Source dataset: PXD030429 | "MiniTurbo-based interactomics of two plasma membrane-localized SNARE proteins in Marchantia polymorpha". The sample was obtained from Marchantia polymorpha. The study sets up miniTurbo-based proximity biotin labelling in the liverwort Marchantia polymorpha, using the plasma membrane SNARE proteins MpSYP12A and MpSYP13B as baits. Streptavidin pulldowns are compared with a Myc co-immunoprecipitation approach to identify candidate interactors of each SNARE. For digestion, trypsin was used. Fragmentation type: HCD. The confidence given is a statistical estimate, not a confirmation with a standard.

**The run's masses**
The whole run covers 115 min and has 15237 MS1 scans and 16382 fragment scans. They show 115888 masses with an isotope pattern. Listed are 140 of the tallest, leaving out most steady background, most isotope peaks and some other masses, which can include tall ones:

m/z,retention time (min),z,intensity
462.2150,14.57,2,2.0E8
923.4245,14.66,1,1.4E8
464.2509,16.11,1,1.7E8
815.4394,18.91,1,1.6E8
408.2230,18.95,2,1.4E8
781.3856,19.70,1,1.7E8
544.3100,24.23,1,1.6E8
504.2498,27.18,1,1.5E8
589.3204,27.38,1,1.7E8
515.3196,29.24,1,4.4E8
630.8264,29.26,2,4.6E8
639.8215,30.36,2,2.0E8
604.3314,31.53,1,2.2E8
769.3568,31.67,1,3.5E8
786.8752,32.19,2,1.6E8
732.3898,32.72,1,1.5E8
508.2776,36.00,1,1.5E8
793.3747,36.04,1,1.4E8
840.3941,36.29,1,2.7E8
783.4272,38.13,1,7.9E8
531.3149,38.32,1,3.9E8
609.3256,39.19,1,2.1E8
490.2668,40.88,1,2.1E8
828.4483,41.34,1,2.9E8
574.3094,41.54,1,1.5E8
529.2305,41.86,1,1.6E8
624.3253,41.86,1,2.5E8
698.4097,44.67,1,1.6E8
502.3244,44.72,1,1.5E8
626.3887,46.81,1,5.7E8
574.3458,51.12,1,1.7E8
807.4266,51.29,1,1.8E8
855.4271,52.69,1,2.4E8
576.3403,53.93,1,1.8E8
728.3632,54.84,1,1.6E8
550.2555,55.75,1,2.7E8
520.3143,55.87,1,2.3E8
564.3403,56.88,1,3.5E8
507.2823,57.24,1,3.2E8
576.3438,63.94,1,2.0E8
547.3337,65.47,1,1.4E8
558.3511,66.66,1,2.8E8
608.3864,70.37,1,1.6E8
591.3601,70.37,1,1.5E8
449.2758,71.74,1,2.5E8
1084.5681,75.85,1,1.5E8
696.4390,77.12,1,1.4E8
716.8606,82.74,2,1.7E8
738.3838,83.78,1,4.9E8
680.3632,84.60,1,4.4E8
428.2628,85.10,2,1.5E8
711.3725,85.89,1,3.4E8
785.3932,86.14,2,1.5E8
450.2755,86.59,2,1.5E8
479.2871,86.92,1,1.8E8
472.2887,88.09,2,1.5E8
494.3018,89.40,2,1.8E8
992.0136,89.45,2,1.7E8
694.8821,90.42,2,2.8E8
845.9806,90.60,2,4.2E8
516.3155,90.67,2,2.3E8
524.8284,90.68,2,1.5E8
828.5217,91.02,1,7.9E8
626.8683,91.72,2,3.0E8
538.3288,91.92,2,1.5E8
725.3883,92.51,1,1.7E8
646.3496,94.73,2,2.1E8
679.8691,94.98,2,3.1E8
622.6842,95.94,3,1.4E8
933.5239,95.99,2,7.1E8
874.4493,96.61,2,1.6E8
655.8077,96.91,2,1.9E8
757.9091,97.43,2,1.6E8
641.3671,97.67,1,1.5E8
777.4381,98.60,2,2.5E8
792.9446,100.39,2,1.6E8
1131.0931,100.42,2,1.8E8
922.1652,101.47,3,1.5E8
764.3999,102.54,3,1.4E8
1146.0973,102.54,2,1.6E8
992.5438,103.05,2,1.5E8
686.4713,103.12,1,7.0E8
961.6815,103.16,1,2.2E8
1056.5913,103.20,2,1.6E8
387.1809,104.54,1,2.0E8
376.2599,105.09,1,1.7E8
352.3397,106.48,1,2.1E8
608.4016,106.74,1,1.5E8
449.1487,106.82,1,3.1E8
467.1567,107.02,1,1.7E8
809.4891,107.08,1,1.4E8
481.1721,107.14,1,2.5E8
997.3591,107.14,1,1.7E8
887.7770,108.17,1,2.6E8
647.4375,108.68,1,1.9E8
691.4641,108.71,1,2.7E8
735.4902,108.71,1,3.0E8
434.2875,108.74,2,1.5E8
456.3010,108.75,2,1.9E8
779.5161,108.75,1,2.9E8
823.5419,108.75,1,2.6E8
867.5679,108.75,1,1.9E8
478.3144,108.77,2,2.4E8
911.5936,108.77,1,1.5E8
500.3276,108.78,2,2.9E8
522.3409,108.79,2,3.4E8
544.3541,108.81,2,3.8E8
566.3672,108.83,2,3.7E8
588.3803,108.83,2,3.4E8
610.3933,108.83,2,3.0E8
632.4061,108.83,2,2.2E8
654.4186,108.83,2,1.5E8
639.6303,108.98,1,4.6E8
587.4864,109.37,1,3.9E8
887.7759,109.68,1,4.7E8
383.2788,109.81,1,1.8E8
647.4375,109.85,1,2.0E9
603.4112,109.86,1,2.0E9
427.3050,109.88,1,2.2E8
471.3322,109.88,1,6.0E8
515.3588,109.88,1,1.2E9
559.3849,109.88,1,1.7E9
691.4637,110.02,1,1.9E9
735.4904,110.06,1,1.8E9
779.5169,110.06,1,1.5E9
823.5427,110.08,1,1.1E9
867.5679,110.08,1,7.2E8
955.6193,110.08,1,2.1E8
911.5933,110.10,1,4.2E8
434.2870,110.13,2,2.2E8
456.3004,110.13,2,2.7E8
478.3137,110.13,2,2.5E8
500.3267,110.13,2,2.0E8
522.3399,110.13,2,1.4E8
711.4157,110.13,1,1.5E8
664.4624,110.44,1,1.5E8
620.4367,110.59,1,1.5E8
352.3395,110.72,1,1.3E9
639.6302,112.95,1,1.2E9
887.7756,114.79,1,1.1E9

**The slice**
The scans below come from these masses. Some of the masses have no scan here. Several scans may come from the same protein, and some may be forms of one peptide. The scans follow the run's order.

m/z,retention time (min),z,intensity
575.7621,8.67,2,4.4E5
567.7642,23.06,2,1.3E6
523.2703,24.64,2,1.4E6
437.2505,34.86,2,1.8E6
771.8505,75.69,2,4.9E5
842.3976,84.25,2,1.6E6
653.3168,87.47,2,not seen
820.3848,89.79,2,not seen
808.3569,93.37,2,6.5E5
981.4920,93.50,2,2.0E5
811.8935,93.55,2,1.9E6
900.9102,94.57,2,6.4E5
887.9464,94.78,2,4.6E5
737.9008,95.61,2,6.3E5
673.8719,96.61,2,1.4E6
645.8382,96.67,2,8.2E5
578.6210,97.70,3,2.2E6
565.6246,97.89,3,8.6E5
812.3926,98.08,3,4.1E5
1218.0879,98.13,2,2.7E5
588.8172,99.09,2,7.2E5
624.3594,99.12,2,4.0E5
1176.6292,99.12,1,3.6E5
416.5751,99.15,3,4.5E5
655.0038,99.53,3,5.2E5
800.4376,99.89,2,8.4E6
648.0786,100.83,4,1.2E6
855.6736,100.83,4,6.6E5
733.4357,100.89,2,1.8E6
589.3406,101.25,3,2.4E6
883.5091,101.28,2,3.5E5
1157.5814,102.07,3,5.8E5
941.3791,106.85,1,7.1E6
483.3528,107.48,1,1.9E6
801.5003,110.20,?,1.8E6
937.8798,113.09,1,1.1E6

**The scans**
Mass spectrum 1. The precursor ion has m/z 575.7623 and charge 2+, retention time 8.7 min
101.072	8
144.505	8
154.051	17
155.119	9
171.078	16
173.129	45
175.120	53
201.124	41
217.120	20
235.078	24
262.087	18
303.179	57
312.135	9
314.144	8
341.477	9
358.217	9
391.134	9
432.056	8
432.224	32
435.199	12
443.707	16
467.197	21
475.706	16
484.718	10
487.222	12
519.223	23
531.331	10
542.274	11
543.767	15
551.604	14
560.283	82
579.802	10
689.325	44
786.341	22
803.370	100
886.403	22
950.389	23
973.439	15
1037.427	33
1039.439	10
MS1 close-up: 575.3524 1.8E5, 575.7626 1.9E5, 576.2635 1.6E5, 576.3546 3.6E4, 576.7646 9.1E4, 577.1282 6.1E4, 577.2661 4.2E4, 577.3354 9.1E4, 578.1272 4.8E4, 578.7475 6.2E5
Sequence: LSM(+15.99)NEQEQR (0.99)
From: Uncharacterized protein (AXG93_3468s1000, A0A176WIN3)
Matched peaks:
101.072	8	immonium Q
144.505	8	?
154.051	17	?
155.119	9	?
171.078	16	?
173.129	45	a2
175.120	53	y1
201.124	41	b2
217.120	20	?
235.078	24	SM(+15.99) internal
262.087	18	M(+15.99)N internal
303.179	57	y2
312.135	9	?
314.144	8	?
341.477	9	?
358.217	9	?
391.134	9	M(+15.99)NE internal
432.056	8	?
432.224	32	y3
435.199	12	?
443.707	16	y7-CH4SO++
467.197	21	y7-NH3++
475.706	16	y7++
484.718	10	?
487.222	12	y8-CH4SO++
519.223	23	y8++
531.331	10	?
542.274	11	y4-H2O
543.767	15	precursor-CH4SO++
551.604	14	?
560.283	82	y4
579.802	10	?
689.325	44	y5
786.341	22	y6-NH3
803.370	100	y6
886.403	22	y7-CH4SO
950.389	23	?
973.439	15	y8-CH4SO
1037.427	33	?
1039.439	10	?

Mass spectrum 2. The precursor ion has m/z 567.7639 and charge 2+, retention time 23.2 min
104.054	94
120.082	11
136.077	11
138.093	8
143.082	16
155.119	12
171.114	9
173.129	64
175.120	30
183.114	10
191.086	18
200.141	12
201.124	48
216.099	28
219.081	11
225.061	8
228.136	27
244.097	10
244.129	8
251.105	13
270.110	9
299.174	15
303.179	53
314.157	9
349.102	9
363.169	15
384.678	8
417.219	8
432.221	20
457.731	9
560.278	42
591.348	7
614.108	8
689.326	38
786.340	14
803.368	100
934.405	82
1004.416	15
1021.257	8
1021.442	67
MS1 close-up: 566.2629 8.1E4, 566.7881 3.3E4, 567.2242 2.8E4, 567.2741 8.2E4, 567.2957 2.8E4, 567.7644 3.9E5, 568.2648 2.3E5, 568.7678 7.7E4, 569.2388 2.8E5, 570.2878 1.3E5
Against scan 1, this peptide measures about 16.00 Da lighter. Recurring here: scan 1's b2, y1, y2, y3, y4, y5 and y6.
Sequence: LSMNEQEQR (0.99)
From: Uncharacterized protein (AXG93_3468s1000, A0A176WIN3)
Matched peaks:
104.054	94	immonium M
120.082	11	?
136.077	11	?
138.093	8	?
143.082	16	?
155.119	12	?
171.114	9	?
173.129	64	a2
175.120	30	y1
183.114	10	b2-H2O
191.086	18	SM-CO internal
200.141	12	?
201.124	48	b2
216.099	28	?
219.081	11	SM internal
225.061	8	?
228.136	27	?
244.097	10	?
244.129	8	?
251.105	13	?
270.110	9	?
299.174	15	?
303.179	53	y2
314.157	9	b3-H2O
349.102	9	?
363.169	15	?
384.678	8	?
417.219	8	?
432.221	20	y3
457.731	9	?
560.278	42	y4
591.348	7	?
614.108	8	?
689.326	38	y5
786.340	14	y6-NH3
803.368	100	y6
934.405	82	y7
1004.416	15	y8-NH3
1021.257	8	?
1021.442	67	y8

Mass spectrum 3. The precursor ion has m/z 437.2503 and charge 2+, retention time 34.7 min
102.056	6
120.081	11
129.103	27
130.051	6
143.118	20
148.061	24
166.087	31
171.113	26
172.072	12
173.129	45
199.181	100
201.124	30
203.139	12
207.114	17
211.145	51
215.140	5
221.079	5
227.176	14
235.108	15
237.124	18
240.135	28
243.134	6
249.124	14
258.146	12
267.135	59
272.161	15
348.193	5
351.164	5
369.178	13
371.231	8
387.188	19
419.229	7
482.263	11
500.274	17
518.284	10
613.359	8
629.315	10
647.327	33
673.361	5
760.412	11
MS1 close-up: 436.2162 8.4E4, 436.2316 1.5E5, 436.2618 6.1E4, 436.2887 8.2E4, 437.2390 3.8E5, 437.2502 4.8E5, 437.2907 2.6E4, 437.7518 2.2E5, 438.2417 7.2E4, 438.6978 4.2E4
Sequence: LIEKELE (0.75); else ILEKEIE (0.25)
From: OBG-type G domain-containing protein (AXG93_3271s1090, A0A176VQN8)
Matched peaks (best match):
102.056	6	immonium E
120.081	11	?
129.103	27	?
130.051	6	y1-H2O
143.118	20	?
148.061	24	y1
166.087	31	?
171.113	26	?
172.072	12	?
173.129	45	?
199.181	100	a2
201.124	30	?
203.139	12	?
207.114	17	?
211.145	51	?
215.140	5	?
221.079	5	?
227.176	14	b2
235.108	15	?
237.124	18	?
240.135	28	?
243.134	6	y2-H2O
249.124	14	?
258.146	12	?
267.135	59	?
272.161	15	?
348.193	5	?
351.164	5	?
369.178	13	EKE-H2O internal
371.231	8	IEK internal
387.188	19	EKE internal
419.229	7	?
482.263	11	?
500.274	17	y4-H2O
518.284	10	y4
613.359	8	b5
629.315	10	y5-H2O
647.327	33	y5
673.361	5	?
760.412	11	y6

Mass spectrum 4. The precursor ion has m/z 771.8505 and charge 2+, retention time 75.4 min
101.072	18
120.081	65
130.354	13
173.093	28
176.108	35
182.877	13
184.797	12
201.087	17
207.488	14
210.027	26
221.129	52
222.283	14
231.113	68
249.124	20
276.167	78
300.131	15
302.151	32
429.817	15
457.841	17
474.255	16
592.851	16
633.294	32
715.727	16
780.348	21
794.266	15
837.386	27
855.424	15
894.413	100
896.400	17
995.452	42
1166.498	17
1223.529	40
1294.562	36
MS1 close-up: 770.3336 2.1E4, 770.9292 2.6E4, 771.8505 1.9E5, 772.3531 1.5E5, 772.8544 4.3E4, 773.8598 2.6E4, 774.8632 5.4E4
Sequence: FTAGGNTGGFNQDTR (0.99)
From: Methyltransferase (AXG93_3791s1070, A0A176WNM5)
Matched peaks:
101.072	18	immonium Q
120.081	65	immonium F
130.354	13	?
173.093	28	TA internal
176.108	35	?
182.877	13	?
184.797	12	?
201.087	17	?
207.488	14	?
210.027	26	?
221.129	52	a2
222.283	14	?
231.113	68	b2-H2O
249.124	20	b2
276.167	78	y2
300.131	15	AGGN internal
302.151	32	b3-H2O
429.817	15	?
457.841	17	?
474.255	16	?
592.851	16	?
633.294	32	y5
715.727	16	?
780.348	21	y6
794.266	15	?
837.386	27	y7
855.424	15	?
894.413	100	y8
896.400	17	?
995.452	42	y9
1166.498	17	y11
1223.529	40	y12
1294.562	36	y13

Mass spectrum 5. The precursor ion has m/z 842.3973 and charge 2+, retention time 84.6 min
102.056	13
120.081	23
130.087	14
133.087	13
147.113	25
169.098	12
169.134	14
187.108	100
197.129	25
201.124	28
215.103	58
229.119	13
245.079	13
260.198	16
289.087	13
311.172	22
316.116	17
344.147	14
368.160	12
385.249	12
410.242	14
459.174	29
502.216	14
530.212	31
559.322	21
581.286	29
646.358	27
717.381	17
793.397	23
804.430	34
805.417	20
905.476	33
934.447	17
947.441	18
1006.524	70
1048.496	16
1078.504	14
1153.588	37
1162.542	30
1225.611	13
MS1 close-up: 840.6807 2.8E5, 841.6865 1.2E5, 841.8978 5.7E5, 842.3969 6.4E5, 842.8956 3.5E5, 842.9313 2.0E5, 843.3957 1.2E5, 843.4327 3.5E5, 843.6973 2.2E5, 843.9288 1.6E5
Sequence: DVEDAFTTSASGGNAIK at M+1 (0.99)
From: Enoyl reductase (ER) domain-containing protein (AXG93_2528s2020, A0A176WPT1)
Matched peaks:
102.056	13	immonium E
120.081	23	immonium F
130.087	14	y1-NH3
133.087	13	?
147.113	25	y1
169.098	12	?
169.134	14	?
187.108	100	a2
197.129	25	?
201.124	28	VE-CO internal
215.103	58	b2
229.119	13	VE internal
245.079	13	ED internal
260.198	16	y2
289.087	13	?
311.172	22	?
316.116	17	EDA internal
344.147	14	b3
368.160	12	?
385.249	12	?
410.242	14	?
459.174	29	b4
502.216	14	a5
530.212	31	b5
559.322	21	y6
581.286	29	?
646.358	27	y7
717.381	17	?
793.397	23	?
804.430	34	y9
805.417	20	?
905.476	33	y10
934.447	17	?
947.441	18	?
1006.524	70	y11
1048.496	16	?
1078.504	14	?
1153.588	37	y12
1162.542	30	?
1225.611	13	?

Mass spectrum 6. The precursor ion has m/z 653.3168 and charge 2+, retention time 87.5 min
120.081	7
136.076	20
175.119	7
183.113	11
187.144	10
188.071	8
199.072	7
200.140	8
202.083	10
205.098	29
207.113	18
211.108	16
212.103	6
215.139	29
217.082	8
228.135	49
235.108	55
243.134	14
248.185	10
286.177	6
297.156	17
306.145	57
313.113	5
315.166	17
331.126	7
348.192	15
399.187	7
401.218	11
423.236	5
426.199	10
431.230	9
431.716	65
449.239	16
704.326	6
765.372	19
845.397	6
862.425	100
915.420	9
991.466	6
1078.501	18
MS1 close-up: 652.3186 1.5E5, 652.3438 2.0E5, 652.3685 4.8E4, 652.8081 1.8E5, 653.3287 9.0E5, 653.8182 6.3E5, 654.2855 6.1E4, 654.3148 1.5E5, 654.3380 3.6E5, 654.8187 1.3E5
Sequence: LNSEPPNMTFR (0.99)
From: OBG-type G domain-containing protein (AXG93_3271s1090, A0A176VQN8)
Matched peaks:
120.081	7	immonium F
136.076	20	?
175.119	7	y1
183.113	11	?
187.144	10	?
188.071	8	?
199.072	7	SE-H2O internal
200.140	8	a2
202.083	10	NS internal
205.098	29	?
207.113	18	?
211.108	16	b2-NH3
212.103	6	PN internal
215.139	29	?
217.082	8	SE internal
228.135	49	b2
235.108	55	?
243.134	14	?
248.185	10	?
286.177	6	?
297.156	17	b3-H2O
306.145	57	?
313.113	5	NSE-H2O internal
315.166	17	b3
331.126	7	NSE internal
348.192	15	?
399.187	7	?
401.218	11	?
423.236	5	y3
426.199	10	b4-H2O
431.230	9	?
431.716	65	y7++
449.239	16	?
704.326	6	?
765.372	19	y6
845.397	6	y7-NH3
862.425	100	y7
915.420	9	?
991.466	6	y8
1078.501	18	y9

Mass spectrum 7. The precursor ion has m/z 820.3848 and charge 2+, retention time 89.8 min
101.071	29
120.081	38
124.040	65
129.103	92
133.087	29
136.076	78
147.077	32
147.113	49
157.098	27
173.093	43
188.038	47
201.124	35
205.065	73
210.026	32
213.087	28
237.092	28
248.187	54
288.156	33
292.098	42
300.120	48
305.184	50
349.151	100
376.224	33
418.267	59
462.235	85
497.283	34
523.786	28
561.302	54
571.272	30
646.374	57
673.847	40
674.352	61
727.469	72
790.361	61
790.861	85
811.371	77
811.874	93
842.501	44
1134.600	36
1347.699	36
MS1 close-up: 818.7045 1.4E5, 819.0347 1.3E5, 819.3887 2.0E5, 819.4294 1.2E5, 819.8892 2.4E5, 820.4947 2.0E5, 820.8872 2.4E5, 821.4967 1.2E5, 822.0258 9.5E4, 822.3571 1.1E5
Sequence: GM(+15.99)SPDYEDPVILSAK at M+2 (0.90)
From: OBG-type G domain-containing protein (AXG93_3271s1090, A0A176VQN8)
Matched peaks:
101.071	29	?
120.081	38	?
124.040	65	?
129.103	92	y1-H2O
133.087	29	?
136.076	78	immonium Y
147.077	32	?
147.113	49	y1
157.098	27	?
173.093	43	?
188.038	47	?
201.124	35	y2-NH3
205.065	73	b2
210.026	32	?
213.087	28	?
237.092	28	?
248.187	54	?
288.156	33	y3-NH3
292.098	42	b3
300.120	48	SPD internal
305.184	50	y3
349.151	100	?
376.224	33	?
418.267	59	y4
462.235	85	?
497.283	34	?
523.786	28	?
561.302	54	?
571.272	30	?
646.374	57	?
673.847	40	y12++
674.352	61	y12++ isotope
727.469	72	y7
790.361	61	?
790.861	85	?
811.371	77	?
811.874	93	?
842.501	44	y8
1134.600	36	y10
1347.699	36	?

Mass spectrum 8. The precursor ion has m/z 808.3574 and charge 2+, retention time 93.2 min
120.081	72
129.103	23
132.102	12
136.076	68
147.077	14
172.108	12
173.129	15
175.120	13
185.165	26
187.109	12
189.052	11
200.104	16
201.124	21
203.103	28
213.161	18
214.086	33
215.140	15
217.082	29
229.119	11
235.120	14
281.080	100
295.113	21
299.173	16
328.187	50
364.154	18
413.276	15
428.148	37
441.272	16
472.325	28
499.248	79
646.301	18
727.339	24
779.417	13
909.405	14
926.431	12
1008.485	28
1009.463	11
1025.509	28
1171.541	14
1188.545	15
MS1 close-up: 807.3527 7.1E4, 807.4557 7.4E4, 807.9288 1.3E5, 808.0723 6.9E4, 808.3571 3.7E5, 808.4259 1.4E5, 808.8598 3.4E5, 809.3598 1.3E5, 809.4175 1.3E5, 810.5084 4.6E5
Sequence: QAVPHETYVYFM(+15.99)D (0.99)
From: PCI domain-containing protein (AXG93_1217s1130, A0A176VU50)
Matched peaks:
120.081	72	immonium F
129.103	23	?
132.102	12	?
136.076	68	immonium Y
147.077	14	?
172.108	12	a2
173.129	15	?
175.120	13	?
185.165	26	?
187.109	12	?
189.052	11	?
200.104	16	b2
201.124	21	?
203.103	28	?
213.161	18	?
214.086	33	?
215.140	15	?
217.082	29	y2-CH4SO
229.119	11	?
235.120	14	PH internal
281.080	100	y2
295.113	21	FM(+15.99) internal
299.173	16	b3
328.187	50	?
364.154	18	?
413.276	15	?
428.148	37	y3
441.272	16	?
472.325	28	?
499.248	79	?
646.301	18	?
727.339	24	PHETYV internal
779.417	13	?
909.405	14	b8-NH3
926.431	12	b8
1008.485	28	b9-NH3
1009.463	11	?
1025.509	28	b9
1171.541	14	b10-NH3
1188.545	15	b10

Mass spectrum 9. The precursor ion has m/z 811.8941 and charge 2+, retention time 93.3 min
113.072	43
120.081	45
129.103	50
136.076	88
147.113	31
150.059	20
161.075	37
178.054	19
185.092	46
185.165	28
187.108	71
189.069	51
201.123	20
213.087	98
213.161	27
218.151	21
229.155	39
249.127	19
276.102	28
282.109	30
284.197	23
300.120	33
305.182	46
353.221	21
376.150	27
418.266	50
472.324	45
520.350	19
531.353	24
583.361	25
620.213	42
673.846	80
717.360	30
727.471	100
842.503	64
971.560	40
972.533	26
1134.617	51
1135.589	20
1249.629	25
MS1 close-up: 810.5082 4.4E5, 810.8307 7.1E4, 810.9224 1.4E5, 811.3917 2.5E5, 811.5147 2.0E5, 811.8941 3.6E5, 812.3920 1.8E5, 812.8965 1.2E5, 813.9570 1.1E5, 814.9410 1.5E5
Sequence: GMSPDYEDPVILSAK at M+1 (0.99)
From: OBG-type G domain-containing protein (AXG93_3271s1090, A0A176VQN8)
Matched peaks:
113.072	43	?
120.081	45	?
129.103	50	y1-H2O
136.076	88	immonium Y
147.113	31	y1
150.059	20	?
161.075	37	a2
178.054	19	?
185.092	46	SP internal
185.165	28	VI-CO internal
187.108	71	?
189.069	51	b2
201.123	20	y2-NH3
213.087	98	PD internal
213.161	27	VI internal
218.151	21	y2
229.155	39	?
249.127	19	?
276.102	28	b3
282.109	30	SPD-H2O internal
284.197	23	?
300.120	33	SPD internal
305.182	46	y3
353.221	21	?
376.150	27	PDY internal
418.266	50	y4
472.324	45	?
520.350	19	?
531.353	24	y5
583.361	25	?
620.213	42	?
673.846	80	y12++
717.360	30	y13++
727.471	100	y7
842.503	64	y8
971.560	40	?
972.533	26	?
1134.617	51	y10
1135.589	20	?
1249.629	25	y11

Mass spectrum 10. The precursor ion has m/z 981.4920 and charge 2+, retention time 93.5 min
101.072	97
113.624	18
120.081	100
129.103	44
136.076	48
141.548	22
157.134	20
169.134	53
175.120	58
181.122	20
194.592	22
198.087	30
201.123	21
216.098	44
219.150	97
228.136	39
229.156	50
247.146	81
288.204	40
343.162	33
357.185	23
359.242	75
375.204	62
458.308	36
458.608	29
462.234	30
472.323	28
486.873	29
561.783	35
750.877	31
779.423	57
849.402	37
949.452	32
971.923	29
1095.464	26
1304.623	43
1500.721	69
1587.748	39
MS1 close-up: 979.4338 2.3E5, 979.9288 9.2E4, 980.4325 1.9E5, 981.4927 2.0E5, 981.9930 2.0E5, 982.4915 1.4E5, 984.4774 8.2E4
Sequence: FVQSPVTDDNC(+57.02)QIVALR (0.99)
From: GRPD C-terminal domain-containing protein (AXG93_3984s1020, A0A176W251)
Matched peaks:
101.072	97	immonium Q
113.624	18	?
120.081	100	immonium F
129.103	44	?
136.076	48	?
141.548	22	?
157.134	20	?
169.134	53	?
175.120	58	y1
181.122	20	?
194.592	22	?
198.087	30	QS-H2O internal
201.123	21	VT internal
216.098	44	QS internal
219.150	97	a2
228.136	39	VQ internal
229.156	50	?
247.146	81	b2
288.204	40	y2
343.162	33	?
357.185	23	b3-H2O
359.242	75	y3
375.204	62	b3
458.308	36	y4
458.608	29	?
462.234	30	b4
472.323	28	?
486.873	29	?
561.783	35	?
750.877	31	y13++
779.423	57	?
849.402	37	y15-H2O++
949.452	32	?
971.923	29	?
1095.464	26	?
1304.623	43	y11
1500.721	69	y13
1587.748	39	y14

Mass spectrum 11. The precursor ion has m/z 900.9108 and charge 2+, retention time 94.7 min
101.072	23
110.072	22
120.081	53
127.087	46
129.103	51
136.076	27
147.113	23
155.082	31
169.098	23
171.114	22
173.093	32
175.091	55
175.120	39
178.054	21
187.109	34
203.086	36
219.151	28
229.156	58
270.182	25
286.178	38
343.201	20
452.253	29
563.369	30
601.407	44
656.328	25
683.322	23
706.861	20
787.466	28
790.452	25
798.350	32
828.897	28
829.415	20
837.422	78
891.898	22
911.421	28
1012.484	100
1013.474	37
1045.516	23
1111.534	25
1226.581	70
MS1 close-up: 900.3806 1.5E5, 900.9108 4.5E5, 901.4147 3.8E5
Sequence: AMGSDIDVTIDC(+57.02)AGFTK (0.99)
From: Enoyl reductase (ER) domain-containing protein (AXG93_2528s2020, A0A176WPT1)
Matched peaks:
101.072	23	?
110.072	22	?
120.081	53	immonium F
127.087	46	?
129.103	51	y1-H2O
136.076	27	?
147.113	23	y1
155.082	31	?
169.098	23	?
171.114	22	?
173.093	32	?
175.091	55	a2
175.120	39	?
178.054	21	?
187.109	34	?
203.086	36	b2
219.151	28	?
229.156	58	?
270.182	25	?
286.178	38	?
343.201	20	?
452.253	29	y4
563.369	30	?
601.407	44	?
656.328	25	?
683.322	23	y6
706.861	20	?
787.466	28	?
790.452	25	?
798.350	32	y7
828.897	28	?
829.415	20	?
837.422	78	?
891.898	22	?
911.421	28	?
1012.484	100	y9
1013.474	37	?
1045.516	23	?
1111.534	25	?
1226.581	70	y11

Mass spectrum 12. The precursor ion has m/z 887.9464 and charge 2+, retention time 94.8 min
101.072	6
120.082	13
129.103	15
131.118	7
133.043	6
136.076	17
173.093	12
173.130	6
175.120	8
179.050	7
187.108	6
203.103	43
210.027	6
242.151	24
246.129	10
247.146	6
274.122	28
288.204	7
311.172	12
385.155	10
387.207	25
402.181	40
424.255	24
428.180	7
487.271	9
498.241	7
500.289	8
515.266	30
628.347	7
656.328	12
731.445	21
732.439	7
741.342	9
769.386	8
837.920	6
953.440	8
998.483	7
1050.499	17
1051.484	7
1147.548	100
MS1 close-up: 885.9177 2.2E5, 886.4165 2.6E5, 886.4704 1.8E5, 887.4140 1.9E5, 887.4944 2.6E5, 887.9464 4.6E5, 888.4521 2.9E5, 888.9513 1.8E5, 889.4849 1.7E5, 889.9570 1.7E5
Sequence: LQC(+57.02)LIPPPEGYKQTM (0.90)
From: Methyltransferase (AXG93_3791s1070, A0A176WNM5)
Matched peaks:
101.072	6	immonium Q
120.082	13	?
129.103	15	?
131.118	7	?
133.043	6	immonium C(cam)
136.076	17	immonium Y
173.093	12	?
173.130	6	?
175.120	8	?
179.050	7	?
187.108	6	?
203.103	43	?
210.027	6	?
242.151	24	b2
246.129	10	C(+57.02)L-CO internal
247.146	6	?
274.122	28	C(+57.02)L internal
288.204	7	?
311.172	12	?
385.155	10	b3-NH3
387.207	25	C(+57.02)LI internal
402.181	40	b3
424.255	24	?
428.180	7	?
487.271	9	a4
498.241	7	b4-NH3
500.289	8	?
515.266	30	b4
628.347	7	b5
656.328	12	?
731.445	21	?
732.439	7	?
741.342	9	?
769.386	8	?
837.920	6	?
953.440	8	y8
998.483	7	?
1050.499	17	y9
1051.484	7	?
1147.548	100	y10

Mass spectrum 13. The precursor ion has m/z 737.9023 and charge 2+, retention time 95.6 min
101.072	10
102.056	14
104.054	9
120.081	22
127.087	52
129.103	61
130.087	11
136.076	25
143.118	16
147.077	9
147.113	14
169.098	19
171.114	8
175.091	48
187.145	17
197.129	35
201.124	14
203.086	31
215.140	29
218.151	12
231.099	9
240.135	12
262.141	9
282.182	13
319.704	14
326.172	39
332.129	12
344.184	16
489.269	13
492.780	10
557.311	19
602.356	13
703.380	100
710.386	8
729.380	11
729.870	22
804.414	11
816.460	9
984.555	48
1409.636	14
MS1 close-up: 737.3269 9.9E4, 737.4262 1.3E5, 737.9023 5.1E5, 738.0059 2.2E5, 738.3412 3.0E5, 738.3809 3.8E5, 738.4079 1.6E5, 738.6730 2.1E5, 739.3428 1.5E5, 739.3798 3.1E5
Sequence: LTEFPALPPAYKQ (0.99)
From: PCI domain-containing protein (AXG93_1217s1130, A0A176VU50)
Matched peaks:
101.072	10	immonium Q
102.056	14	immonium E
104.054	9	?
120.081	22	immonium F
127.087	52	?
129.103	61	?
130.087	11	?
136.076	25	immonium Y
143.118	16	?
147.077	9	y1
147.113	14	?
169.098	19	PA internal
171.114	8	?
175.091	48	?
187.145	17	a2
197.129	35	b2-H2O
201.124	14	?
203.086	31	?
215.140	29	b2
218.151	12	?
231.099	9	TE internal
240.135	12	?
262.141	9	?
282.182	13	PAL internal
319.704	14	?
326.172	39	b3-H2O
332.129	12	?
344.184	16	b3
489.269	13	?
492.780	10	y9++
557.311	19	PPAYK internal
602.356	13	?
703.380	100	y6
710.386	8	?
729.380	11	?
729.870	22	?
804.414	11	?
816.460	9	y7
984.555	48	y9
1409.636	14	?

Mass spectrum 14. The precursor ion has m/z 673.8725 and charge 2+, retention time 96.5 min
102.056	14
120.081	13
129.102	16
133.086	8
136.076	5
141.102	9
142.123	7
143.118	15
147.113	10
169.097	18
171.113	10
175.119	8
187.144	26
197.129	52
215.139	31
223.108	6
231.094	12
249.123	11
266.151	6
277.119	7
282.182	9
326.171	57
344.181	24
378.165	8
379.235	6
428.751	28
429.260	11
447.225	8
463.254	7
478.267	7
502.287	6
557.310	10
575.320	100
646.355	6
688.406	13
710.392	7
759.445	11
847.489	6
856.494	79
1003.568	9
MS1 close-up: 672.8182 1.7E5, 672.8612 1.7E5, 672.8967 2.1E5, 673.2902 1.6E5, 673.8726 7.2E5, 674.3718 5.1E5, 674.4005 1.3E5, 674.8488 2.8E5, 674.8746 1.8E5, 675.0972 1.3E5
Compared with scan 13, this peptide measures about 128.06 Da lighter. The peaks in common include that scan's b2 and b3. Shifted by that mass, divided by the ion's charge: scan 13's y6 to 575.320 (y5 here), y7 to 688.406 (y6 here), y9 to 856.494 (y8 here), y9++ to 428.751 (y8++ here).
Sequence: LTEFPALPPAYK (0.99)
From: PCI domain-containing protein (AXG93_1217s1130, A0A176VU50)
Matched peaks:
102.056	14	immonium E
120.081	13	immonium F
129.102	16	y1-H2O
133.086	8	?
136.076	5	immonium Y
141.102	9	PA-CO internal
142.123	7	?
143.118	15	?
147.113	10	y1
169.097	18	PA internal
171.113	10	?
175.119	8	?
187.144	26	a2
197.129	52	b2-H2O
215.139	31	b2
223.108	6	?
231.094	12	?
249.123	11	EF-CO internal
266.151	6	PPA internal
277.119	7	EF internal
282.182	9	PAL internal
326.171	57	b3-H2O
344.181	24	b3
378.165	8	TEF internal
379.235	6	PALP internal
428.751	28	y8++
429.260	11	?
447.225	8	?
463.254	7	?
478.267	7	y4
502.287	6	y9++
557.310	10	?
575.320	100	y5
646.355	6	?
688.406	13	y6
710.392	7	?
759.445	11	y7
847.489	6	?
856.494	79	y8
1003.568	9	y9

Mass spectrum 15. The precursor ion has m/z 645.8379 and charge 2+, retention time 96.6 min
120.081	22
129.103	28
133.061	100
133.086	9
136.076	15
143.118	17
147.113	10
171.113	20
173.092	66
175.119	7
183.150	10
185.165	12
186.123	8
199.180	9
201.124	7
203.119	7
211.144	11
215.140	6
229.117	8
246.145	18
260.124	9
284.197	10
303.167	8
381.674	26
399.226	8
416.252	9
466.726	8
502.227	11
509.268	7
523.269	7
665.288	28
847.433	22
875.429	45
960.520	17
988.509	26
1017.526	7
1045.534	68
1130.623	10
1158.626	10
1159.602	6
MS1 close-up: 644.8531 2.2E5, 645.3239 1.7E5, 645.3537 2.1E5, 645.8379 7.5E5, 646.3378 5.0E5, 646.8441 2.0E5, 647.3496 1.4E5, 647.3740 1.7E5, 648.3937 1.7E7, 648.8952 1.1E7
Sequence: SREEYPILGLN (0.99)
From: PCI domain-containing protein (AXG93_1217s1130, A0A176VU50)
Matched peaks:
120.081	22	?
129.103	28	?
133.061	100	y1
133.086	9	?
136.076	15	immonium Y
143.118	17	LG-CO internal
147.113	10	?
171.113	20	LG internal
173.092	66	?
175.119	7	?
183.150	10	PI-CO internal
185.165	12	?
186.123	8	?
199.180	9	?
201.124	7	?
203.119	7	?
211.144	11	PI internal
215.140	6	?
229.117	8	y2-NH3
246.145	18	y2
260.124	9	?
284.197	10	ILG internal
303.167	8	y3
381.674	26	b6++
399.226	8	y4-NH3
416.252	9	y4
466.726	8	?
502.227	11	b4
509.268	7	?
523.269	7	b9++
665.288	28	b5
847.433	22	a7
875.429	45	b7
960.520	17	a8
988.509	26	b8
1017.526	7	?
1045.534	68	b9
1130.623	10	a10
1158.626	10	b10
1159.602	6	?

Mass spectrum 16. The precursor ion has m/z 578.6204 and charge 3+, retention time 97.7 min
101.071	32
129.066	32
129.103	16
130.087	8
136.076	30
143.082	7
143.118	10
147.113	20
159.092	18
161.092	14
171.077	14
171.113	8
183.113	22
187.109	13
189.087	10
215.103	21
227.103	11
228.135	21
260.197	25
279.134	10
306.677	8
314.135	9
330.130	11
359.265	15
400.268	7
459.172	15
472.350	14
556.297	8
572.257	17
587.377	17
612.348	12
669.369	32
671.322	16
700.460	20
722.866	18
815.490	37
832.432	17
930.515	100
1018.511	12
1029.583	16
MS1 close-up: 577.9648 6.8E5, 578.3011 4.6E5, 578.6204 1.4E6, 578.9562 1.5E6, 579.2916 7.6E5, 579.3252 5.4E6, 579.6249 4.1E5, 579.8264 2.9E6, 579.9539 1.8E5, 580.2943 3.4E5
Sequence: TSTPESIWYGPDRPK (0.99)
From: Chlorophyll a-b binding protein, chloroplastic (AXG93_2886s1110, A0A176WMR9)
Matched peaks:
101.071	32	?
129.066	32	?
129.103	16	y1-H2O
130.087	8	y1-NH3
136.076	30	immonium Y
143.082	7	?
143.118	10	?
147.113	20	y1
159.092	18	immonium W
161.092	14	a2
171.077	14	b2-H2O
171.113	8	?
183.113	22	?
187.109	13	?
189.087	10	b2
215.103	21	?
227.103	11	?
228.135	21	?
260.197	25	?
279.134	10	?
306.677	8	y5++
314.135	9	PES internal
330.130	11	?
359.265	15	?
400.268	7	y3
459.172	15	?
472.350	14	?
556.297	8	?
572.257	17	?
587.377	17	?
612.348	12	y5
669.369	32	y6
671.322	16	?
700.460	20	?
722.866	18	y12++
815.490	37	?
832.432	17	y7
930.515	100	?
1018.511	12	y8
1029.583	16	?

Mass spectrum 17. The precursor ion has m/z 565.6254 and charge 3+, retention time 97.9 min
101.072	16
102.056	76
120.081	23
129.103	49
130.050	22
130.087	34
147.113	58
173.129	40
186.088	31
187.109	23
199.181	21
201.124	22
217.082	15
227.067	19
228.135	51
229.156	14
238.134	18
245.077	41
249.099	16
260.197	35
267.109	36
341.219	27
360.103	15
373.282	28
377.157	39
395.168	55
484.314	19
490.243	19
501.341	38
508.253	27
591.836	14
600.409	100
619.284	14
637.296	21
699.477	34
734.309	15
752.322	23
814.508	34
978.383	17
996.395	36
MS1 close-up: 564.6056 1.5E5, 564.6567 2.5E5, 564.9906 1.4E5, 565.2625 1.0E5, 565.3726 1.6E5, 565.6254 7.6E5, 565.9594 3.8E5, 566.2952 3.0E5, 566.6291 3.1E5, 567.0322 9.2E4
Sequence: EHQLEDEDVVQIIK (0.99)
From: OBG-type G domain-containing protein (AXG93_3271s1090, A0A176VQN8)
Matched peaks:
101.072	16	immonium Q
102.056	76	a1
120.081	23	?
129.103	49	y1-H2O
130.050	22	?
130.087	34	y1-NH3
147.113	58	y1
173.129	40	?
186.088	31	?
187.109	23	?
199.181	21	?
201.124	22	?
217.082	15	ED-CO internal
227.067	19	ED-H2O internal
228.135	51	VQ internal
229.156	14	?
238.134	18	?
245.077	41	ED internal
249.099	16	b2-H2O
260.197	35	y2
267.109	36	b2
341.219	27	VQI internal
360.103	15	DED internal
373.282	28	y3
377.157	39	b3-H2O
395.168	55	b3
484.314	19	y4-NH3
490.243	19	b4-H2O
501.341	38	y4
508.253	27	b4
591.836	14	?
600.409	100	y5
619.284	14	b5-H2O
637.296	21	b5
699.477	34	y6
734.309	15	b6-H2O
752.322	23	b6
814.508	34	y7
978.383	17	b8-H2O
996.395	36	b8

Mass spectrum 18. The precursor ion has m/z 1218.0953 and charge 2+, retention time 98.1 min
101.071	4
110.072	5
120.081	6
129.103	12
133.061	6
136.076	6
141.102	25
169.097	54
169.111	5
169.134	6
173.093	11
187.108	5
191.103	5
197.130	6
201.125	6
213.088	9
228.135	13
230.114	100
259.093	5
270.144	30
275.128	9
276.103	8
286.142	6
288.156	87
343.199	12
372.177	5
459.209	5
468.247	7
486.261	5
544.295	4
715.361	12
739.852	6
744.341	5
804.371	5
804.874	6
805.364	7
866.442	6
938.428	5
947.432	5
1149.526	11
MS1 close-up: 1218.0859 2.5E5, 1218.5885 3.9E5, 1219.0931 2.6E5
Sequence: GAQFTHYTSGVSLEELGDVTLPN (0.90)
From: Uncharacterized protein (AXG93_3468s1000, A0A176WIN3)
Matched peaks:
101.071	4	a2
110.072	5	immonium H
120.081	6	immonium F
129.103	12	?
133.061	6	y1
136.076	6	immonium Y
141.102	25	?
169.097	54	?
169.111	5	?
169.134	6	?
173.093	11	?
187.108	5	?
191.103	5	?
197.130	6	?
201.125	6	?
213.088	9	y2-NH3
228.135	13	?
230.114	100	y2
259.093	5	?
270.144	30	?
275.128	9	?
276.103	8	?
286.142	6	LGD internal
288.156	87	?
343.199	12	y3
372.177	5	LEE internal
459.209	5	SLEE internal
468.247	7	?
486.261	5	?
544.295	4	?
715.361	12	y7
739.852	6	b14++
744.341	5	?
804.371	5	b15++
804.874	6	b15++ isotope
805.364	7	b7
866.442	6	?
938.428	5	b18-NH3++
947.432	5	?
1149.526	11	b11

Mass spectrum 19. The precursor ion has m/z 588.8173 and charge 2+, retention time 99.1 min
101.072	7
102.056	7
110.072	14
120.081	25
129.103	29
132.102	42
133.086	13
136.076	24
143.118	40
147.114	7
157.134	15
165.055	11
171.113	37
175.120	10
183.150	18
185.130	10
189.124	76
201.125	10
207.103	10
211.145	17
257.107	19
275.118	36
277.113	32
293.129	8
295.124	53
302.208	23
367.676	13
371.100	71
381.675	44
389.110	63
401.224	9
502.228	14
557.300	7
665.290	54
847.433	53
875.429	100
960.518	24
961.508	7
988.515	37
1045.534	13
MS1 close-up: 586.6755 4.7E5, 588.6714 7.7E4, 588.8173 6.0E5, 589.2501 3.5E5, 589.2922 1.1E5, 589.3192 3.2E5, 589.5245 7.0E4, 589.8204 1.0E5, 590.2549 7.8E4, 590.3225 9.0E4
Against scan 15, this peptide measures about 114.04 Da lighter. The peaks in common include scan 15's b4, b5, b6++, b7, b8 and b9. Shifted by that mass: that scan's y2 to 132.102 (y1 here), y3 to 189.124 (y2 here), y4 to 302.208 (y3 here).
Sequence: SREEYPILGL (0.99)
From: PCI domain-containing protein (AXG93_1217s1130, A0A176VU50)
Matched peaks:
101.072	7	?
102.056	7	immonium E
110.072	14	?
120.081	25	?
129.103	29	?
132.102	42	y1
133.086	13	?
136.076	24	immonium Y
143.118	40	?
147.114	7	?
157.134	15	?
165.055	11	?
171.113	37	y2-H2O
175.120	10	?
183.150	18	?
185.130	10	?
189.124	76	y2
201.125	10	?
207.103	10	?
211.145	17	?
257.107	19	?
275.118	36	?
277.113	32	?
293.129	8	?
295.124	53	?
302.208	23	y3
367.676	13	?
371.100	71	?
381.675	44	b6++
389.110	63	?
401.224	9	?
502.228	14	b4
557.300	7	?
665.290	54	b5
847.433	53	a7
875.429	100	b7
960.518	24	a8
961.508	7	?
988.515	37	b8
1045.534	13	b9

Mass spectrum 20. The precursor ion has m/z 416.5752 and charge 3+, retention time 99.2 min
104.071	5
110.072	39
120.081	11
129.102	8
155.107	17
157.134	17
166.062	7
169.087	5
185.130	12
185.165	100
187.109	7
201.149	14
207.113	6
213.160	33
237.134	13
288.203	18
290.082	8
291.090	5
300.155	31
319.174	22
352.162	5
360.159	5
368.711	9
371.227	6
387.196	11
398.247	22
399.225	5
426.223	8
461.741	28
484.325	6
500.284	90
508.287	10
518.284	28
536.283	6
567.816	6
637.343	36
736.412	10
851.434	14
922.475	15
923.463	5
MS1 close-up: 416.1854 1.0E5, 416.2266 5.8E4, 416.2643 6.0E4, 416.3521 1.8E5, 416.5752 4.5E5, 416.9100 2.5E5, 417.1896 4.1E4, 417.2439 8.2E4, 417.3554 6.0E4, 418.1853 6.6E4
Sequence: IVLADVHPDRL (0.99)
From: Enoyl reductase (ER) domain-containing protein (AXG93_2528s2020, A0A176WPT1)
Matched peaks:
104.071	5	?
110.072	39	immonium H
120.081	11	?
129.102	8	?
155.107	17	?
157.134	17	LA-CO internal
166.062	7	?
169.087	5	?
185.130	12	LA internal
185.165	100	a2
187.109	7	?
201.149	14	?
207.113	6	?
213.160	33	b2
237.134	13	VH internal
288.203	18	y2
290.082	8	?
291.090	5	?
300.155	31	LAD internal
319.174	22	y5++
352.162	5	DVH internal
360.159	5	?
368.711	9	y6++
371.227	6	?
387.196	11	?
398.247	22	?
399.225	5	VLAD internal
426.223	8	y7++
461.741	28	y8++
484.325	6	?
500.284	90	y4
508.287	10	?
518.284	28	y9++
536.283	6	?
567.816	6	y10++
637.343	36	y5
736.412	10	y6
851.434	14	y7
922.475	15	y8
923.463	5	?

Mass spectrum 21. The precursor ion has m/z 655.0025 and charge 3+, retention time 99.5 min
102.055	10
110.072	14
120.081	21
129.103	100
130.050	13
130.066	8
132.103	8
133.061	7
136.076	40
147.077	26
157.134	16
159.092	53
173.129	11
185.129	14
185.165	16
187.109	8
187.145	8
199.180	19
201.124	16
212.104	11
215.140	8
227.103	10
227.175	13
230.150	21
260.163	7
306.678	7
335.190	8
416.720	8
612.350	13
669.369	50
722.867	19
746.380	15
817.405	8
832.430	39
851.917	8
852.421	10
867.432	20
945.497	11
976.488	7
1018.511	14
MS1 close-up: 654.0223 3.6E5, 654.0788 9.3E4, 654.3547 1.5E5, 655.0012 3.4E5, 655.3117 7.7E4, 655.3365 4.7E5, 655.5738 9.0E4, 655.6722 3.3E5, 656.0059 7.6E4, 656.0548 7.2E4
Compared with scan 16, this peptide measures about 229.15 Da heavier. The peaks in common include scan 16's y5, y5++, y6, y7, y8 and y12++.
Sequence: TKTSTPESIWYGPDRPK (0.90)
From: Chlorophyll a-b binding protein, chloroplastic (AXG93_2886s1110, A0A176WMR9)
Matched peaks:
102.055	10	immonium E
110.072	14	?
120.081	21	?
129.103	100	y1-H2O
130.050	13	?
130.066	8	?
132.103	8	?
133.061	7	?
136.076	40	immonium Y
147.077	26	?
157.134	16	?
159.092	53	immonium W
173.129	11	SI-CO internal
185.129	14	?
185.165	16	?
187.109	8	?
187.145	8	?
199.180	19	?
201.124	16	SI internal
212.104	11	?
215.140	8	?
227.103	10	PE internal
227.175	13	?
230.150	21	b2
260.163	7	?
306.678	7	y5++
335.190	8	y6++
416.720	8	y7++
612.350	13	y5
669.369	50	y6
722.867	19	y12++
746.380	15	?
817.405	8	?
832.430	39	y7
851.917	8	b15-NH3++
852.421	10	b15-NH3++ isotope
867.432	20	y15++
945.497	11	b9
976.488	7	?
1018.511	14	y8

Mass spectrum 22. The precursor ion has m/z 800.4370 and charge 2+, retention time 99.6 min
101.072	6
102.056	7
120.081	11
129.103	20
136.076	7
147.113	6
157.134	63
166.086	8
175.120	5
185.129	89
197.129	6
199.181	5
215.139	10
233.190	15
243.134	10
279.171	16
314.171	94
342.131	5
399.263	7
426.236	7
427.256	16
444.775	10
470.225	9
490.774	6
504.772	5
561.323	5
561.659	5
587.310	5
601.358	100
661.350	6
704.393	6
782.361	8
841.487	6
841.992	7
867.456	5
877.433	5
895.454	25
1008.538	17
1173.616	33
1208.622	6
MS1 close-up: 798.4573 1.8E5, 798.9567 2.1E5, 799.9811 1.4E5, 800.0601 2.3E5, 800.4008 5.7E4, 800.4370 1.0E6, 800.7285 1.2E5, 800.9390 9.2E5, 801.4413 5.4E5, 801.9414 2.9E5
Sequence: AIELPEDKPTNLLF (0.99)
From: Uncharacterized protein (AXG93_3468s1000, A0A176WIN3)
Matched peaks:
101.072	6	?
102.056	7	immonium E
120.081	11	immonium F
129.103	20	?
136.076	7	?
147.113	6	?
157.134	63	a2
166.086	8	y1
175.120	5	?
185.129	89	b2
197.129	6	?
199.181	5	?
215.139	10	IE-CO internal
233.190	15	?
243.134	10	IE internal
279.171	16	y2
314.171	94	b3
342.131	5	PED internal
399.263	7	a4
426.236	7	PTNL internal
427.256	16	b4
444.775	10	?
470.225	9	PEDK internal
490.774	6	?
504.772	5	?
561.323	5	?
561.659	5	?
587.310	5	y10++
601.358	100	?
661.350	6	b12++
704.393	6	y6
782.361	8	?
841.487	6	?
841.992	7	?
867.456	5	?
877.433	5	?
895.454	25	?
1008.538	17	?
1173.616	33	y10
1208.622	6	b11

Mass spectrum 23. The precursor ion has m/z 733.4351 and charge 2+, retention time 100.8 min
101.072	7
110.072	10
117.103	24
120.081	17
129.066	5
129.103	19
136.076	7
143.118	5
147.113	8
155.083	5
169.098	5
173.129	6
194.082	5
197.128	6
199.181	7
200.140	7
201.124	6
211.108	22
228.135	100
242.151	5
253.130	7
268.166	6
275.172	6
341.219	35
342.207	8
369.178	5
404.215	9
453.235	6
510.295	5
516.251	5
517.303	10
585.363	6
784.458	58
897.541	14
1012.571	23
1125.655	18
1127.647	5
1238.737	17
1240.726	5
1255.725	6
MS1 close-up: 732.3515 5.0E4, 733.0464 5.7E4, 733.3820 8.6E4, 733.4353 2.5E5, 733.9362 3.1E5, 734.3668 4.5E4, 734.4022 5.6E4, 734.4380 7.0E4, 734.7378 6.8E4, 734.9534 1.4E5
Sequence: VQLLDLPGIIEGAK (0.99)
From: OBG-type G domain-containing protein (AXG93_3271s1090, A0A176VQN8)
Matched peaks:
101.072	7	immonium Q
110.072	10	?
117.103	24	?
120.081	17	?
129.066	5	GA internal
129.103	19	y1-H2O
136.076	7	?
143.118	5	?
147.113	8	y1
155.083	5	PG internal
169.098	5	?
173.129	6	?
194.082	5	?
197.128	6	?
199.181	7	?
200.140	7	a2
201.124	6	y2-NH3
211.108	22	b2-NH3
228.135	100	b2
242.151	5	QL internal
253.130	7	?
268.166	6	LPG internal
275.172	6	y3
341.219	35	b3
342.207	8	?
369.178	5	?
404.215	9	y4
453.235	6	?
510.295	5	PGIIE internal
516.251	5	?
517.303	10	y5
585.363	6	?
784.458	58	y8
897.541	14	y9
1012.571	23	y10
1125.655	18	y11
1127.647	5	?
1238.737	17	y12
1240.726	5	?
1255.725	6	?

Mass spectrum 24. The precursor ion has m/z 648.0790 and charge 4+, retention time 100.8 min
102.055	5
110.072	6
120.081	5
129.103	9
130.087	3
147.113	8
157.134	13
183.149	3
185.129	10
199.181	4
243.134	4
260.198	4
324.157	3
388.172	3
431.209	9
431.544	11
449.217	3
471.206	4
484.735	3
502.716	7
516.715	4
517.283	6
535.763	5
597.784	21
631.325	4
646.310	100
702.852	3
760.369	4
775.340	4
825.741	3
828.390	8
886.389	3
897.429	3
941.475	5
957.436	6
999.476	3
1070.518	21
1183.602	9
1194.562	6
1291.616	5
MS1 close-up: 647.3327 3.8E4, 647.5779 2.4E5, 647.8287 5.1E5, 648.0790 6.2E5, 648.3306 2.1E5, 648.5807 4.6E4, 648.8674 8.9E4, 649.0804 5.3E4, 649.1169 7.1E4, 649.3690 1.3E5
Sequence: IAEFHTELELLPPEAHENPC(+57.02)IK at M+2 (0.99)
From: PCI domain-containing protein (AXG93_1217s1130, A0A176VU50)
Matched peaks:
102.055	5	immonium E
110.072	6	immonium H
120.081	5	immonium F
129.103	9	y1-H2O
130.087	3	y1-NH3
147.113	8	y1
157.134	13	a2
183.149	3	?
185.129	10	b2
199.181	4	?
243.134	4	EL internal
260.198	4	y2
324.157	3	PPE internal
388.172	3	?
431.209	9	y11+++
431.544	11	y11+++ isotope
449.217	3	y7++
471.206	4	?
484.735	3	y8++
502.716	7	?
516.715	4	?
517.283	6	y4
535.763	5	b9++
597.784	21	y10++
631.325	4	y5
646.310	100	y11++
702.852	3	y12++
760.369	4	y6
775.340	4	?
825.741	3	?
828.390	8	b7
886.389	3	?
897.429	3	y7
941.475	5	b8
957.436	6	?
999.476	3	?
1070.518	21	b9
1183.602	9	b10
1194.562	6	y10
1291.616	5	y11

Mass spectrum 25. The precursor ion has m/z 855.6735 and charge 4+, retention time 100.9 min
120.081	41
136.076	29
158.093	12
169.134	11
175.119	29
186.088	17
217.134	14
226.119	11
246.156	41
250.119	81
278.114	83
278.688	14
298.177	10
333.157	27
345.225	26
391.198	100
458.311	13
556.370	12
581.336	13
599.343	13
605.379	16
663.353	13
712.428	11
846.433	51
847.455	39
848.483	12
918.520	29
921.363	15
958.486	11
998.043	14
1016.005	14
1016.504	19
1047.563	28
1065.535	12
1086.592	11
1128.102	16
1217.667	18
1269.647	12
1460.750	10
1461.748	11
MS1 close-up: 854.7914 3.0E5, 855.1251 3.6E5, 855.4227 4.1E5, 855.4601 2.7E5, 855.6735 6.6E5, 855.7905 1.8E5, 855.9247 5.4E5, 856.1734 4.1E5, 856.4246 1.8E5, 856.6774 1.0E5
Sequence: M(+15.99)SDLEQSNPFSTAESASAEVVSLEAPIKHVTK at M+1 (0.25); else another sequence or form (0.75)
From: Uncharacterized protein (AXG93_3468s1000, A0A176WIN3), if the peptide is right
Matched peaks:
120.081	41	immonium F
136.076	29	?
158.093	12	?
169.134	11	?
175.119	29	?
186.088	17	?
217.134	14	?
226.119	11	?
246.156	41	?
250.119	81	?
278.114	83	?
278.688	14	?
298.177	10	y5-NH3++
333.157	27	?
345.225	26	?
391.198	100	?
458.311	13	?
556.370	12	?
581.336	13	?
599.343	13	?
605.379	16	?
663.353	13	?
712.428	11	?
846.433	51	?
847.455	39	?
848.483	12	?
918.520	29	?
921.363	15	b8
958.486	11	?
998.043	14	y19++
1016.005	14	?
1016.504	19	?
1047.563	28	?
1065.535	12	?
1086.592	11	?
1128.102	16	?
1217.667	18	?
1269.647	12	?
1460.750	10	?
1461.748	11	?

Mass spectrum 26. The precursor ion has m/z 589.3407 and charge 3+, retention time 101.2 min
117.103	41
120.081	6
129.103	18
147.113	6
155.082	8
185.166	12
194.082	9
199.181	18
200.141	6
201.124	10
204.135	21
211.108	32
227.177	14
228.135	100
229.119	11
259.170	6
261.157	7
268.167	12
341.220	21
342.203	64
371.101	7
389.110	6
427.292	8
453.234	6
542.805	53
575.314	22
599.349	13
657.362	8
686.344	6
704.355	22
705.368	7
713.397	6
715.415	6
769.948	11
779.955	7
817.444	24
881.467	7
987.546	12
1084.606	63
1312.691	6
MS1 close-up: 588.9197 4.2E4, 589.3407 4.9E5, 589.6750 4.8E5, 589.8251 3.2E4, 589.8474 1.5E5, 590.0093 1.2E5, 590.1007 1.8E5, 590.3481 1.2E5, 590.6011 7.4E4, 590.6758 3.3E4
Compared with scan 23, this peptide measures about 300.14 Da heavier. Shared peaks include that scan's b2, b3 and y1. Moved by the same mass: that scan's y3 to 575.314 (y6 here), y4 to 704.355 (y7 here), y5 to 817.444 (y8 here), y8 to 1084.606 (y11 here), y10 to 1312.691 (y13 here).
Sequence: VQLLDLPGIIEGAKDGK (0.99)
From: OBG-type G domain-containing protein (AXG93_3271s1090, A0A176VQN8)
Matched peaks:
117.103	41	?
120.081	6	?
129.103	18	y1-H2O
147.113	6	y1
155.082	8	PG internal
185.166	12	?
194.082	9	?
199.181	18	LL-CO internal
200.141	6	a2
201.124	10	LD-CO internal
204.135	21	y2
211.108	32	b2-NH3
227.177	14	LL internal
228.135	100	b2
229.119	11	LD internal
259.170	6	?
261.157	7	?
268.167	12	LPG internal
341.220	21	b3
342.203	64	LLD internal
371.101	7	?
389.110	6	?
427.292	8	?
453.234	6	?
542.805	53	y11++
575.314	22	y6
599.349	13	y12++
657.362	8	?
686.344	6	y7-H2O
704.355	22	y7
705.368	7	?
713.397	6	y14++
715.415	6	b14-H2O++
769.948	11	y15++
779.955	7	?
817.444	24	y8
881.467	7	?
987.546	12	y10
1084.606	63	y11
1312.691	6	y13

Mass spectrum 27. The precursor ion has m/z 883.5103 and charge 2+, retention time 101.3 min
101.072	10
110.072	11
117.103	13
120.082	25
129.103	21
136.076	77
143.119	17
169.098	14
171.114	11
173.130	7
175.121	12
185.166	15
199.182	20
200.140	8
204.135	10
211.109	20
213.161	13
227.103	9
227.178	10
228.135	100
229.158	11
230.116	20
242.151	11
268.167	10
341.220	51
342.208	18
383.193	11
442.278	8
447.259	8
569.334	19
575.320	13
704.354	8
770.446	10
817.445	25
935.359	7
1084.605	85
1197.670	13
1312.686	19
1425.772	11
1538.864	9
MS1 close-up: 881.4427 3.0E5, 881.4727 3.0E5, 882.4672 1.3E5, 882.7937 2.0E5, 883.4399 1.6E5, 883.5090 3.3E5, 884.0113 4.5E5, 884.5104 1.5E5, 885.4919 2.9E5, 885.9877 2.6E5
The same neutral mass as scan 26, at another charge and at about the same time. Shared peaks include scan 26's b2, b3, y2, y6, y7, y8, y11 and y13.
Sequence: VQLLDLPGIIEGAKDGK (0.99)
From: OBG-type G domain-containing protein (AXG93_3271s1090, A0A176VQN8)
Matched peaks:
101.072	10	immonium Q
110.072	11	?
117.103	13	?
120.082	25	?
129.103	21	y1-H2O
136.076	77	?
143.119	17	GI-CO internal
169.098	14	?
171.114	11	GI internal
173.130	7	?
175.121	12	?
185.166	15	?
199.182	20	LL-CO internal
200.140	8	a2
204.135	10	y2
211.109	20	b2-NH3
213.161	13	?
227.103	9	?
227.178	10	LL internal
228.135	100	b2
229.158	11	?
230.116	20	?
242.151	11	QL internal
268.167	10	LPG internal
341.220	51	b3
342.208	18	?
383.193	11	DLPG internal
442.278	8	?
447.259	8	y4
569.334	19	b5
575.320	13	y6
704.354	8	y7
770.446	10	?
817.445	25	y8
935.359	7	?
1084.605	85	y11
1197.670	13	y12
1312.686	19	y13
1425.772	11	y14
1538.864	9	y15

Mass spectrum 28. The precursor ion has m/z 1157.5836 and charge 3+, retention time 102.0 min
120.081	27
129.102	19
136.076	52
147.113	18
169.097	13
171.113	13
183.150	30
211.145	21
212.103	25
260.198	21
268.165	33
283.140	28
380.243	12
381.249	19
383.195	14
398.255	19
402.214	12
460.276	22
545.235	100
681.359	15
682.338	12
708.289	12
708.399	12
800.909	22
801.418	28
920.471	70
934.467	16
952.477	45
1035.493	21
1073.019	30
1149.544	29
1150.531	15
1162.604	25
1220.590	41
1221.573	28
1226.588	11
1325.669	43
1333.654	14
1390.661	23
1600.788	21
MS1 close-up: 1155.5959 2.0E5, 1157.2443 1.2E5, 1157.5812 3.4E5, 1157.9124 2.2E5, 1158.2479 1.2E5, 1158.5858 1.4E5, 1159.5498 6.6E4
Sequence: VGGGPLGADLDPIYPGGAFDPLGLANDPDTFAELK at M+1 (0.90)
From: Chlorophyll a-b binding protein, chloroplastic (AXG93_2886s1110, A0A176WMR9)
Matched peaks:
120.081	27	immonium F
129.102	19	a2
136.076	52	immonium Y
147.113	18	y1
169.097	13	?
171.113	13	LG internal
183.150	30	PL-CO internal
211.145	21	PL internal
212.103	25	GGP internal
260.198	21	y2
268.165	33	GPL internal
283.140	28	PGGA internal
380.243	12	?
381.249	19	PLGL internal
383.195	14	DPLG internal
398.255	19	?
402.214	12	?
460.276	22	y4
545.235	100	PGGAFD internal
681.359	15	?
682.338	12	?
708.289	12	?
708.399	12	y6
800.909	22	y15++
801.418	28	y15++ isotope
920.471	70	y8
934.467	16	b11-H2O
952.477	45	b11
1035.493	21	y9
1073.019	30	y21++
1149.544	29	y10
1150.531	15	?
1162.604	25	b13
1220.590	41	y11
1221.573	28	?
1226.588	11	?
1325.669	43	b14
1333.654	14	y12
1390.661	23	y13
1600.788	21	?

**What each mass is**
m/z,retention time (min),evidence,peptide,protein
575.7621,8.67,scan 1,LSM(+15.99)NEQEQR,Uncharacterized protein (A0A176WIN3)
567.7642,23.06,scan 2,LSMNEQEQR,Uncharacterized protein (A0A176WIN3)
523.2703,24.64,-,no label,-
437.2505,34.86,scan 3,LIEKELE (I or L uncertain),OBG-type G domain-containing protein (A0A176VQN8)
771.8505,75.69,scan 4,FTAGGNTGGFNQDTR,Methyltransferase (A0A176WNM5)
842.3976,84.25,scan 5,DVEDAFTTSASGGNAIK at M+1,Enoyl reductase (ER) domain-containing protein (A0A176WPT1)
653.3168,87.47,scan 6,LNSEPPNMTFR,OBG-type G domain-containing protein (A0A176VQN8)
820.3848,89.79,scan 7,GM(+15.99)SPDYEDPVILSAK at M+2,OBG-type G domain-containing protein (A0A176VQN8)
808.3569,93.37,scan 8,QAVPHETYVYFM(+15.99)D,PCI domain-containing protein (A0A176VU50)
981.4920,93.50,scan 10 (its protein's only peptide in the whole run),FVQSPVTDDNC(+57.02)QIVALR,GRPD C-terminal domain-containing protein (A0A176W251) (rests on one peptide)
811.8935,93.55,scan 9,GMSPDYEDPVILSAK at M+1,OBG-type G domain-containing protein (A0A176VQN8)
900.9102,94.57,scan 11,AMGSDIDVTIDC(+57.02)AGFTK,Enoyl reductase (ER) domain-containing protein (A0A176WPT1)
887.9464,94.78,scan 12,LQC(+57.02)LIPPPEGYKQTM,Methyltransferase (A0A176WNM5)
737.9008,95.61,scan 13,LTEFPALPPAYKQ,PCI domain-containing protein (A0A176VU50)
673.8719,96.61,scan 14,LTEFPALPPAYK,PCI domain-containing protein (A0A176VU50)
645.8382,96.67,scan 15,SREEYPILGLN,PCI domain-containing protein (A0A176VU50)
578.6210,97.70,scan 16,TSTPESIWYGPDRPK,"Chlorophyll a-b binding protein, chloroplastic (A0A176WMR9)"
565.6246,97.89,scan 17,EHQLEDEDVVQIIK,OBG-type G domain-containing protein (A0A176VQN8)
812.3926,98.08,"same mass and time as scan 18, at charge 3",GAQFTHYTSGVSLEELGDVTLPN,Uncharacterized protein (A0A176WIN3)
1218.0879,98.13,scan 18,GAQFTHYTSGVSLEELGDVTLPN,Uncharacterized protein (A0A176WIN3)
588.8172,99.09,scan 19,SREEYPILGL,PCI domain-containing protein (A0A176VU50)
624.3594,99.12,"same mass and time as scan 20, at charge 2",IVLADVHPDRL,Enoyl reductase (ER) domain-containing protein (A0A176WPT1)
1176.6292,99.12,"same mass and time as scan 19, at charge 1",SREEYPILGL,PCI domain-containing protein (A0A176VU50)
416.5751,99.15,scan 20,IVLADVHPDRL,Enoyl reductase (ER) domain-containing protein (A0A176WPT1)
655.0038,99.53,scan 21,TKTSTPESIWYGPDRPK,"Chlorophyll a-b binding protein, chloroplastic (A0A176WMR9)"
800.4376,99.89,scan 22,AIELPEDKPTNLLF,Uncharacterized protein (A0A176WIN3)
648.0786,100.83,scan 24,IAEFHTELELLPPEAHENPC(+57.02)IK at M+2,PCI domain-containing protein (A0A176VU50)
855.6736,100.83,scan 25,M(+15.99)SDLEQSNPFSTAESASAEVVSLEAPIKHVTK at M+1 (only a guess),"Uncharacterized protein (A0A176WIN3), if the peptide is right"
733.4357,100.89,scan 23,VQLLDLPGIIEGAK,OBG-type G domain-containing protein (A0A176VQN8)
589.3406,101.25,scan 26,VQLLDLPGIIEGAKDGK,OBG-type G domain-containing protein (A0A176VQN8)
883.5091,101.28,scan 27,VQLLDLPGIIEGAKDGK,OBG-type G domain-containing protein (A0A176VQN8)
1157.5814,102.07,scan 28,VGGGPLGADLDPIYPGGAFDPLGLANDPDTFAELK at M+1,"Chlorophyll a-b binding protein, chloroplastic (A0A176WMR9)"
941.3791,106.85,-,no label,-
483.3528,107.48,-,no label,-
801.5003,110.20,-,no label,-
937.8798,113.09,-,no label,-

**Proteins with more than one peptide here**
- Scans 1, 2, 18 and 22: 3 peptides of Uncharacterized protein (AXG93_3468s1000, A0A176WIN3). These scans cover residues 89-97, 106-128 and 296-309 of its 472 residues. Scan 25 may belong here too.
- Scans 3, 6, 7, 9, 17, 23, 26 and 27: 6 peptides of OBG-type G domain-containing protein (AXG93_3271s1090, A0A176VQN8). These scans cover residues 114-130, 161-167, 173-183, 301-315 and 354-367 of its 379 residues.
- Scans 4 and 12: 2 peptides of Methyltransferase (AXG93_3791s1070, A0A176WNM5). These scans cover residues 145-159 and 445-459 of its 632 residues.
- Scans 5, 11 and 20: 3 peptides of Enoyl reductase (ER) domain-containing protein (AXG93_2528s2020, A0A176WPT1). These scans cover residues 213-223, 254-270 and 347-363 of its 368 residues.
- Scans 8, 13, 14, 15, 19 and 24: 6 peptides of PCI domain-containing protein (AXG93_1217s1130, A0A176VU50). These scans cover residues 38-50, 102-112, 122-143 and 165-177 of its 267 residues.
- Scans 16, 21 and 28: 3 peptides of Chlorophyll a-b binding protein, chloroplastic (AXG93_2886s1110, A0A176WMR9). These scans cover residues 42-58 and 178-212 of its 267 residues.